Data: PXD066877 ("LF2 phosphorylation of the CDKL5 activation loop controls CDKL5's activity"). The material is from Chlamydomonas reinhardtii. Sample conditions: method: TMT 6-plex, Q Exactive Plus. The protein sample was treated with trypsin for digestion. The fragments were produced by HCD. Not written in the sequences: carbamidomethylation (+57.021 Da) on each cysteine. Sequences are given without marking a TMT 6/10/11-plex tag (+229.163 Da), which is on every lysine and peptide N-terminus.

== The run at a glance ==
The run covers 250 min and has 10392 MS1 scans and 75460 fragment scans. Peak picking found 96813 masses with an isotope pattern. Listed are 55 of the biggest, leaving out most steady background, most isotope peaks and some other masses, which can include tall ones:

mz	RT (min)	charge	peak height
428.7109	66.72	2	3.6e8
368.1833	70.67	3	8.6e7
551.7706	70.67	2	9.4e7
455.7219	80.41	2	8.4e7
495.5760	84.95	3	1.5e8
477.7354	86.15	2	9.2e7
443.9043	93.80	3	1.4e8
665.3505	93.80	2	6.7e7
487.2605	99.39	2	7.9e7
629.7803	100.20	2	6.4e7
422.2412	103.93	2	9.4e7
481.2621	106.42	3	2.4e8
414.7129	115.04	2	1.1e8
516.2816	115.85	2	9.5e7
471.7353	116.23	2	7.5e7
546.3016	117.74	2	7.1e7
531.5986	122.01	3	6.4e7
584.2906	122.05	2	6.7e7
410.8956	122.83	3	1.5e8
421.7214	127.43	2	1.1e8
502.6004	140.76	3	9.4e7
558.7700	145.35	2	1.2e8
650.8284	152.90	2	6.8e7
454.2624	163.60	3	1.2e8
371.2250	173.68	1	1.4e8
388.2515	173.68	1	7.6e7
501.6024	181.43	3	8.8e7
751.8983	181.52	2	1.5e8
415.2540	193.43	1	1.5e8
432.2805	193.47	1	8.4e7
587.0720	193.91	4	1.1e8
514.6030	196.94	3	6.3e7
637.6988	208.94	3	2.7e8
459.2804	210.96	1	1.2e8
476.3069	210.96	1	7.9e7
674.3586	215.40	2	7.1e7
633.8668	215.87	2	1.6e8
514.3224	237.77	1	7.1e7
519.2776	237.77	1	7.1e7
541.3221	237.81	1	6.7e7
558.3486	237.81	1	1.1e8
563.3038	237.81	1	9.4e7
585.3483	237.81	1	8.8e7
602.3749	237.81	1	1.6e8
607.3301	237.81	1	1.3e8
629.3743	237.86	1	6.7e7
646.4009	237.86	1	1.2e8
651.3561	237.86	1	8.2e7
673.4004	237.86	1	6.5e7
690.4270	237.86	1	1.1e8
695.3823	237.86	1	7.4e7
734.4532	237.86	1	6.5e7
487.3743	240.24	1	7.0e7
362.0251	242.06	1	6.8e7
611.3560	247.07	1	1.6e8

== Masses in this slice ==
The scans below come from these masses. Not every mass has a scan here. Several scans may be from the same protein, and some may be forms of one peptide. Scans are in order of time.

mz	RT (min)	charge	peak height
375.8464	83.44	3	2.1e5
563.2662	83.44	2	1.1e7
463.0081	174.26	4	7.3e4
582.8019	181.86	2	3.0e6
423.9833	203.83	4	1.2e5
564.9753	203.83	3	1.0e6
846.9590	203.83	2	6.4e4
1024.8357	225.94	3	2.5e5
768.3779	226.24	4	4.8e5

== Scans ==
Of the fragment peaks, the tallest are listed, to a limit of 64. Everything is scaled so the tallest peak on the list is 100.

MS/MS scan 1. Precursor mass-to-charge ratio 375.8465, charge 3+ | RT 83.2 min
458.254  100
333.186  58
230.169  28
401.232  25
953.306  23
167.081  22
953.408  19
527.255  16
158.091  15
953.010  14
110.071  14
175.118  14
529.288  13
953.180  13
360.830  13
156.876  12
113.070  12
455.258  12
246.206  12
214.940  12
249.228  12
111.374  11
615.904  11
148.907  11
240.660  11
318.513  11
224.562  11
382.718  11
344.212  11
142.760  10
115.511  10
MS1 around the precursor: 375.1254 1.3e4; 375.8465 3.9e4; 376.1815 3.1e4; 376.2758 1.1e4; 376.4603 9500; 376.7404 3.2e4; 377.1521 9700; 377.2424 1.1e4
Labelled peaks: 175.118 [y1], 333.186 [y3], 344.212 [b2], 401.232 [b3], 458.254 [b4], 529.288 [b5], 158.091 [y1-NH3], 230.169 [whole tag]
Candidates:
  GGGGAS[+79.9663]PTGR (90%)
  GGGGASPT[+79.9663]GR (5%)

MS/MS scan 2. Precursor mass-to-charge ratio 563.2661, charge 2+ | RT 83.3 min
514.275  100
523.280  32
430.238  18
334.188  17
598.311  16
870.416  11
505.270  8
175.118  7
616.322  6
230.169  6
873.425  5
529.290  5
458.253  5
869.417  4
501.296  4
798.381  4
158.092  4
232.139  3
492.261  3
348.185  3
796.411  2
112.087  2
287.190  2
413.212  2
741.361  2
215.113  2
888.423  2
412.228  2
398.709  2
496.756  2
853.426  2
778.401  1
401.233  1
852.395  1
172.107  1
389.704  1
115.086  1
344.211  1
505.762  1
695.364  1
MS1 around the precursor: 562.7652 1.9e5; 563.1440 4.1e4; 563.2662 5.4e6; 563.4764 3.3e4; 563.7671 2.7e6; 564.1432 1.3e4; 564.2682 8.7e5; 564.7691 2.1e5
The same neutral mass as scan 1, in a different charge state and at about the same time. Recurring here: scan 1's b2, b3, b4, b5 and y1.
Labelled peaks: 175.118 [y1], 232.139 [y2], 430.238 [y4], 287.190 [b1], 344.211 [b2], 401.233 [b3], 458.253 [b4], 529.290 [b5], 158.092 [y1-NH3], 215.113 [y2-NH3], 412.228 [y4-H2O], 413.212 [y4-NH3], 741.361 [y9-H3PO4], 598.311 [b6-H3PO4], 695.364 [b7-H3PO4], 796.411 [b8-H3PO4], 853.426 [b9-H3PO4], 501.296 [a5], 514.275 [prec-H3PO4^2+], 112.087 [immonium R-NH3], 230.169 [whole tag]
Candidates:
  GGGGAS[+79.9663]PTGR (99%)

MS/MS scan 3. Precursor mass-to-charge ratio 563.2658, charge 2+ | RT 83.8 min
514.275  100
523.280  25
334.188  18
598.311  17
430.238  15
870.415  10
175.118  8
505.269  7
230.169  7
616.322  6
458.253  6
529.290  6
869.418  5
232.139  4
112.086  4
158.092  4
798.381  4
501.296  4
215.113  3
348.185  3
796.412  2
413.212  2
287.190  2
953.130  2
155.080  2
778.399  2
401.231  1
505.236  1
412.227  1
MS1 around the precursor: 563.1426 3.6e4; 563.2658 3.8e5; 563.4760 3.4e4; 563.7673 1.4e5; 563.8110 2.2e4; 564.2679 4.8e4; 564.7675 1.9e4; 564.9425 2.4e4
The same precursor as scan 2. Recurring here: that scan's b1, b3, b4, b5, y1, y2 and y4.
Labelled peaks: 175.118 [y1], 232.139 [y2], 430.238 [y4], 287.190 [b1], 401.231 [b3], 458.253 [b4], 529.290 [b5], 158.092 [y1-NH3], 215.113 [y2-NH3], 412.227 [y4-H2O], 413.212 [y4-NH3], 598.311 [b6-H3PO4], 796.412 [b8-H3PO4], 501.296 [a5], 514.275 [prec-H3PO4^2+], 112.086 [immonium R-NH3], 230.169 [whole tag]
Candidates:
  GGGGAS[+79.9663]PTGR (99%)

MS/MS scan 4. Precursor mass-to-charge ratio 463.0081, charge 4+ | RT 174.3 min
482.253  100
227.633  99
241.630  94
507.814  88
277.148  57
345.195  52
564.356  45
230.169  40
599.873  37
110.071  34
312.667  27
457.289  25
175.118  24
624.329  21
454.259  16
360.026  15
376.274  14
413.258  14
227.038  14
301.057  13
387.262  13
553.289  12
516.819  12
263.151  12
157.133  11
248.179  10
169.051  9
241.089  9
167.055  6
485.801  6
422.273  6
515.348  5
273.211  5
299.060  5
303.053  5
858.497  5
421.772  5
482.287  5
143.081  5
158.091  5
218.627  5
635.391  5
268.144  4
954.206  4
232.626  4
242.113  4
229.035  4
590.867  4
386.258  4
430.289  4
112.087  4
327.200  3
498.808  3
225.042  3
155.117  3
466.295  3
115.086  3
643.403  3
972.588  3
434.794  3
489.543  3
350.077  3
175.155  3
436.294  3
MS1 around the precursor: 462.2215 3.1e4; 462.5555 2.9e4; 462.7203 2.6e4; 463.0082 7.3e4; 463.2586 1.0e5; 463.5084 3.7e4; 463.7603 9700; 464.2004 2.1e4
Labelled peaks: 175.118 [y1], 387.262 [y4^2+], 345.195 [b1], 482.253 [b2], 241.630 [b2^2+], 553.289 [b3], 277.148 [b3^2+], 624.329 [b4], 312.667 [b4^2+], 158.091 [y1-NH3], 515.348 [y2-NH3], 643.403 [y3-NH3], 421.772 [y5-H3PO4^2+], 457.289 [y6-H3PO4^2+], 507.814 [y7-H3PO4^2+], 564.356 [y8-H3PO4^2+], 599.873 [y9-H3PO4^2+], 635.391 [y10-H3PO4^2+], 232.626 [b2-H2O^2+], 268.144 [b3-H2O^2+], 454.259 [a2], 115.086 [internal-AA-CO], 143.081 [internal-AA], 110.071 [immonium H], 112.087 [immonium R-NH3], 230.169 [whole tag]
Candidates:
  DHAALTAS[+79.9663]IQKR (90%)
  DHAALT[+79.9663]ASIQKR (5%)

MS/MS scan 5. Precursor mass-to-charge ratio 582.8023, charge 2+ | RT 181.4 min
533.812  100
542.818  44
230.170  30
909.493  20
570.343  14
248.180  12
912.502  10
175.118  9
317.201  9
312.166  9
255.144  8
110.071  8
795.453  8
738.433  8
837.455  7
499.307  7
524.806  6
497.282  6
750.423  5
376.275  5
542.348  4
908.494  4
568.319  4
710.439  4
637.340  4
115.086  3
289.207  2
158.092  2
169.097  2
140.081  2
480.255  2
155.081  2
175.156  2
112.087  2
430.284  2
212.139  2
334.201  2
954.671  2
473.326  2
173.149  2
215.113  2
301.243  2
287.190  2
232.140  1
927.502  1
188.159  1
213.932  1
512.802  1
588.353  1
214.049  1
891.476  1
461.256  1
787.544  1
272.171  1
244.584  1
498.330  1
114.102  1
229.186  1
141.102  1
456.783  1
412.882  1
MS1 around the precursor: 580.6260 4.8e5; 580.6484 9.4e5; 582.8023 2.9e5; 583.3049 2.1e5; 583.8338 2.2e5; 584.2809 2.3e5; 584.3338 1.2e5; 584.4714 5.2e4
Labelled peaks: 175.118 [y1], 272.171 [y2], 497.282 [y5], 568.319 [y6], 317.201 [b1], 430.284 [b2], 158.092 [y1-NH3], 255.144 [y2-NH3], 312.166 [y3-NH3], 480.255 [y5-NH3], 637.340 [y7-H3PO4], 750.423 [y8-H3PO4], 499.307 [b3-H3PO4], 570.343 [b4-H3PO4], 738.433 [b6-H3PO4], 795.453 [b7-H3PO4], 289.207 [a1], 533.812 [prec-H3PO4^2+], 141.102 [internal-AP-CO], 155.081 [internal-GP], 169.097 [internal-AP], 112.087 [immonium R-NH3], 230.170 [whole tag]
Candidates:
  SIS[+79.9663]APAGPR (99%)

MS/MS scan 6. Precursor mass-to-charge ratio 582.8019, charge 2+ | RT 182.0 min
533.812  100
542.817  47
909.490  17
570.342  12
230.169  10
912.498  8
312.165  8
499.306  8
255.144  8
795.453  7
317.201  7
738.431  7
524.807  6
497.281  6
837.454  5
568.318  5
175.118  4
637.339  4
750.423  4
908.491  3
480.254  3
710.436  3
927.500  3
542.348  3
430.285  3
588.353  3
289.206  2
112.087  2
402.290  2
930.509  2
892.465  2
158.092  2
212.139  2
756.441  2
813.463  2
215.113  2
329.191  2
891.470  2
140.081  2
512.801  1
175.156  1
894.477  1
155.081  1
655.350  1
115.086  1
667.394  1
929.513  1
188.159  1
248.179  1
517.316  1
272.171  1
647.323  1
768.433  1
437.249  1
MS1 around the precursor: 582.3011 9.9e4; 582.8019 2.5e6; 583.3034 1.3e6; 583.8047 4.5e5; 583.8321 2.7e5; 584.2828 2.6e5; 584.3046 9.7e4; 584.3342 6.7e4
Same precursor as scan 5. Shared peaks include that scan's b1, b2, y1, y2, y5 and y6.
Labelled peaks: 175.118 [y1], 272.171 [y2], 329.191 [y3], 497.281 [y5], 568.318 [y6], 317.201 [b1], 430.285 [b2], 158.092 [y1-NH3], 255.144 [y2-NH3], 312.165 [y3-NH3], 480.254 [y5-NH3], 637.339 [y7-H3PO4], 750.423 [y8-H3PO4], 499.306 [b3-H3PO4], 570.342 [b4-H3PO4], 667.394 [b5-H3PO4], 738.431 [b6-H3PO4], 795.453 [b7-H3PO4], 289.206 [a1], 402.290 [a2], 533.812 [prec-H3PO4^2+], 155.081 [internal-GP], 112.087 [immonium R-NH3], 230.169 [whole tag]
Candidates:
  SIS[+79.9663]APAGPR (95%)

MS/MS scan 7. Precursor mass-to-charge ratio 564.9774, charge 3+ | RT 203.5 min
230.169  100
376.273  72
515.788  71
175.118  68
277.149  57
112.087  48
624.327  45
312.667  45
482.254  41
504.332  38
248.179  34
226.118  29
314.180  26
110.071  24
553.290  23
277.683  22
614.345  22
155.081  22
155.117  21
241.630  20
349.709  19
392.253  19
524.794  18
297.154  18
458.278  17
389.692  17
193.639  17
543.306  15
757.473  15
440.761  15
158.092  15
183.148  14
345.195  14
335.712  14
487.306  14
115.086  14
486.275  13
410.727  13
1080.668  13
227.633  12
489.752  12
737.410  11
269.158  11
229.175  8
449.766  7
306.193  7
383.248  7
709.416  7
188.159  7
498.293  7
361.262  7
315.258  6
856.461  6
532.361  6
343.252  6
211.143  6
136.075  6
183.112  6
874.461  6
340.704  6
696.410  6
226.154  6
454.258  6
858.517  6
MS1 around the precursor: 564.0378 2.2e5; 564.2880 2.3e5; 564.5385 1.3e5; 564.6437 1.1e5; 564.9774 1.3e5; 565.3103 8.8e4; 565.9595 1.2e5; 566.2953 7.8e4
Against scan 4, the neutral mass is about 156.09 Da lighter. The peaks in common include that scan's b1, b2, b2^2+, b3, b3^2+, b4 and b4^2+.
Labelled peaks: 376.273 [y1], 504.332 [y2], 345.195 [b1], 482.254 [b2], 241.630 [b2^2+], 553.290 [b3], 277.149 [b3^2+], 624.327 [b4], 312.667 [b4^2+], 737.410 [b5], 487.306 [y2-NH3], 757.473 [y5-H2O], 858.517 [y6-H3PO4], 410.727 [b6-H3PO4^2+], 454.258 [a2], 709.416 [a5], 110.071 [immonium H], 230.169 [whole tag]
Candidates:
  DHAALT[+79.9663]ASIQK (50%)
  DHAALTAS[+79.9663]IQK (45%)

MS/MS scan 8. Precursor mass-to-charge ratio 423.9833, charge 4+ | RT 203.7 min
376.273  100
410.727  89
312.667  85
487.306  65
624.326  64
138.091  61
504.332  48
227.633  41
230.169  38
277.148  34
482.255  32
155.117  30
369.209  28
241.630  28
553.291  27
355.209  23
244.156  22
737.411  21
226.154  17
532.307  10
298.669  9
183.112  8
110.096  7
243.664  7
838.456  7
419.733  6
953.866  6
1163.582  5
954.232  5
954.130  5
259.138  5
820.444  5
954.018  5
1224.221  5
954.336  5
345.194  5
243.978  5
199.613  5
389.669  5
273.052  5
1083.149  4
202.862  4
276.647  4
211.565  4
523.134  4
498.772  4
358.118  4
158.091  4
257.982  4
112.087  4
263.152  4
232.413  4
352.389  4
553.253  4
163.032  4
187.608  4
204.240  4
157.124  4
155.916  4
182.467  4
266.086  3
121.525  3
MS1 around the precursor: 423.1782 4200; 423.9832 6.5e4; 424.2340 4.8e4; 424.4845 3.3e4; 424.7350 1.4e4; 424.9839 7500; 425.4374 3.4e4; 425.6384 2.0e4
Relative to scan 4, this peptide measures about 156.10 Da lighter. The peaks in common include scan 4's b1, b2, b2^2+, b3, b3^2+, b4 and b4^2+.
Labelled peaks: 376.273 [y1], 504.332 [y2], 345.194 [b1], 482.255 [b2], 241.630 [b2^2+], 553.291 [b3], 277.148 [b3^2+], 624.326 [b4], 312.667 [b4^2+], 737.411 [b5], 369.209 [b5^2+], 838.456 [b6], 419.733 [b6^2+], 487.306 [y2-NH3], 244.156 [y2-NH3^2+], 820.444 [b6-H2O], 410.727 [b6-H2O^2+], 230.169 [whole tag]
Candidates:
  DHAALTAS[+79.9663]IQK (90%)
  DHAALT[+79.9663]ASIQK (5%)

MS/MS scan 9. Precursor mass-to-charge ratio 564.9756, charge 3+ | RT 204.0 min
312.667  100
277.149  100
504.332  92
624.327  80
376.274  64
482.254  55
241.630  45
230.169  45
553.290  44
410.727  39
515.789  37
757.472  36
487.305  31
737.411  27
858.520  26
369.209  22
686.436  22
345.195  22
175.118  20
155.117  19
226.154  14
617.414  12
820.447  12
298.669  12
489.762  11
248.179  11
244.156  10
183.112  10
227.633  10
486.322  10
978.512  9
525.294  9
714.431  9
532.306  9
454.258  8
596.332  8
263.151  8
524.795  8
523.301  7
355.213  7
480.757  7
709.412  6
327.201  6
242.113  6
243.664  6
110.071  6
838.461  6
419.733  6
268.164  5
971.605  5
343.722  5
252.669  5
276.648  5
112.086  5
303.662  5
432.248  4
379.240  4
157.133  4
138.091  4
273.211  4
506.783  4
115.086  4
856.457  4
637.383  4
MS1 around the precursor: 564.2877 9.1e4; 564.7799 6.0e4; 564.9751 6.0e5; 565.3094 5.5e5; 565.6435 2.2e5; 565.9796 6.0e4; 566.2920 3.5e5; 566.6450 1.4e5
The same neutral mass as scan 8, at another charge and at about the same time. Recurring here: scan 8's b4, b4^2+, b5, b5^2+, b6, b6^2+, y1 and y2.
Labelled peaks: 376.274 [y1], 504.332 [y2], 252.669 [y2^2+], 617.414 [y3], 345.195 [b1], 482.254 [b2], 241.630 [b2^2+], 553.290 [b3], 277.149 [b3^2+], 624.327 [b4], 312.667 [b4^2+], 737.411 [b5], 369.209 [b5^2+], 838.461 [b6], 419.733 [b6^2+], 486.322 [y2-H2O], 487.305 [y2-NH3], 244.156 [y2-NH3^2+], 686.436 [y4-H3PO4], 343.722 [y4-H3PO4^2+], 757.472 [y5-H3PO4], 379.240 [y5-H3PO4^2+], 858.520 [y6-H3PO4], 971.605 [y7-H3PO4], 303.662 [b4-H2O^2+], 820.447 [b6-H2O], 410.727 [b6-H2O^2+], 978.512 [b8-H3PO4], 489.762 [b8-H3PO4^2+], 454.258 [a2], 525.294 [a3], 596.332 [a4], 709.412 [a5], 110.071 [immonium H], 230.169 [whole tag]
Candidates:
  DHAALTAS[+79.9663]IQK (99%)

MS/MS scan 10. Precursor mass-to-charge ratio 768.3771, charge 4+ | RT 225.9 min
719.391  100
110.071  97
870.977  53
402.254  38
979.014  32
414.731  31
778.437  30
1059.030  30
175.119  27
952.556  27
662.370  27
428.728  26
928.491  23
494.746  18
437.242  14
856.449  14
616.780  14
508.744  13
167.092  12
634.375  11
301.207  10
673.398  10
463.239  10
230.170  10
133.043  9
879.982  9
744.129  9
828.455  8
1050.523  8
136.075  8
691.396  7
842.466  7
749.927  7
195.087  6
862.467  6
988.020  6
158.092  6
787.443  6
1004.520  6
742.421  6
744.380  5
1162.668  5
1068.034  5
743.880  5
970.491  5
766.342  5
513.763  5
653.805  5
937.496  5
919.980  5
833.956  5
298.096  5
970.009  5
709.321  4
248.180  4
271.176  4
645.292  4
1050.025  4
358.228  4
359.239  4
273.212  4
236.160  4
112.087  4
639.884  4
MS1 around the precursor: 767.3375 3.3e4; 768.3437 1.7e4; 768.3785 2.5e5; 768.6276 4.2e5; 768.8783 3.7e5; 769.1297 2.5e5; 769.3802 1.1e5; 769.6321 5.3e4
Labelled peaks: 175.119 [y1], 359.239 [y3], 673.398 [y7], 1050.523 [y10], 301.207 [b1], 402.254 [b2], 662.370 [b4], 719.391 [b5], 856.449 [b6], 428.728 [b6^2+], 508.744 [b7^2+], 616.780 [b9^2+], 645.292 [b10^2+], 709.321 [b11^2+], 766.342 [b13^2+], 158.092 [y1-NH3], 271.176 [y2-NH3], 742.421 [y8-H3PO4], 952.556 [y10-H3PO4], 639.884 [y13-H3PO4^2+], 749.927 [y15-H3PO4^2+], 778.437 [y16-H3PO4^2+], 842.466 [y17-H3PO4^2+], 870.977 [y18-H3PO4^2+], 928.491 [y19-H3PO4^2+], 979.014 [y20-H3PO4^2+], 1059.030 [y21-H3PO4^2+], 273.212 [a1], 634.375 [a4], 691.396 [a5], 828.455 [a6], 743.880 [prec-H3PO4^4+], 167.092 [internal-GH-CO], 195.087 [internal-GH], 298.096 [internal-HC], 110.071 [immonium H], 112.087 [immonium R-NH3], 133.043 [immonium C(cam)], 136.075 [immonium Y], 230.170 [whole tag], 744.129 [prec-H3PO4^4+ 13C], 744.380 [prec-H3PO4^4+ 13C2]
Candidates:
  ATPYGHCTDGQGGYVARPLS[+79.9663]GSAVALR (95%)

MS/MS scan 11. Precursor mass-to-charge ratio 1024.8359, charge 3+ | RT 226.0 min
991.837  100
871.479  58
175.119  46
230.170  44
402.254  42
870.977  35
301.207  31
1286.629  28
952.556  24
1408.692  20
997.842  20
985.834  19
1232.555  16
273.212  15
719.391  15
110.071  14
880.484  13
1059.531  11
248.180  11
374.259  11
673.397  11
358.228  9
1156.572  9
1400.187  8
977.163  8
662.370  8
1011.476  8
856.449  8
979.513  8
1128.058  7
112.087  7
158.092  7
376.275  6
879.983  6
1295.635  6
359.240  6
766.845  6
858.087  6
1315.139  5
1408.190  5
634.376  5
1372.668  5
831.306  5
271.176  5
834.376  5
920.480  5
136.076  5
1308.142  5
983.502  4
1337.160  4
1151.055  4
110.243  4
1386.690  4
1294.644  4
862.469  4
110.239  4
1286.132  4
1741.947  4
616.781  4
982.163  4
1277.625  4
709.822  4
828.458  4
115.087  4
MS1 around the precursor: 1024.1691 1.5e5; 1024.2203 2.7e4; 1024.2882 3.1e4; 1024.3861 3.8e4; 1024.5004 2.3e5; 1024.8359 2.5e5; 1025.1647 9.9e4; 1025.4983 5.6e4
Labelled peaks: 175.119 [y1], 359.240 [y3], 673.397 [y7], 301.207 [b1], 402.254 [b2], 662.370 [b4], 719.391 [b5], 856.449 [b6], 1232.555 [b9], 616.781 [b9^2+], 1011.476 [b17^2+], 158.092 [y1-NH3], 271.176 [y2-NH3], 952.556 [y10-H3PO4], 979.513 [y20-H3PO4^2+], 1059.531 [y21-H3PO4^2+], 1128.058 [y22-H3PO4^2+], 1156.572 [y23-H3PO4^2+], 1286.629 [y25-H3PO4^2+], 1151.055 [b20-H3PO4^2+], 1400.187 [b26-H3PO4^2+], 273.212 [a1], 374.259 [a2], 634.376 [a4], 828.458 [a6], 991.837 [prec-H3PO4^3+], 110.071 [immonium H], 112.087 [immonium R-NH3], 136.076 [immonium Y], 230.170 [whole tag]
Candidates:
  ATPYGHCTDGQ[+0.9840]GGYVARPLS[+79.9663]GSAVALR isolated at M+1 (65%)
  ATPYGHCTDGQGGYVARPLS[+79.9663]GSAVALR isolated at M+2 (25%)

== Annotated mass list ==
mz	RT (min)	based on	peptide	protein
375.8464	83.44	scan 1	GGGGAS[+79.9663]PTGR (site uncertain)	Flagellar associated protein (A0A2K3DV98)
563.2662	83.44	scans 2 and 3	GGGGAS[+79.9663]PTGR	Flagellar associated protein (A0A2K3DV98)
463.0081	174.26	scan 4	DHAALTAS[+79.9663]IQKR (site uncertain)	Flagellar associated protein (A0A2K3DV98)
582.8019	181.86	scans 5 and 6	SIS[+79.9663]APAGPR	Flagellar associated protein (A0A2K3DV98)
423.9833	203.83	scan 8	DHAALTAS[+79.9663]IQK (site uncertain)	Flagellar associated protein (A0A2K3DV98)
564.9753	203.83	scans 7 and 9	DHAALTAS[+79.9663]IQK	Flagellar associated protein (A0A2K3DV98)
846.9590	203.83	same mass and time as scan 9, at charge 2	DHAALTAS[+79.9663]IQK	Flagellar associated protein (A0A2K3DV98)
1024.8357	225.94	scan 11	ATPYGHCTDGQ[+0.9840]GGYVARPLS[+79.9663]GSAVALR isolated at M+1 (uncertain)	Flagellar associated protein (A0A2K3DV98)
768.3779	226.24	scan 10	ATPYGHCTDGQGGYVARPLS[+79.9663]GSAVALR	Flagellar associated protein (A0A2K3DV98)

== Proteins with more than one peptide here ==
- Scans 1, 2, 3, 4, 5, 6, 7, 8, 9, 10 and 11: 5 peptides of Flagellar associated protein (CHLRE_03g145387v5, A0A2K3DV98). These scans cover residues 40-48, 79-90, 240-249 and 281-307 of its 528 residues.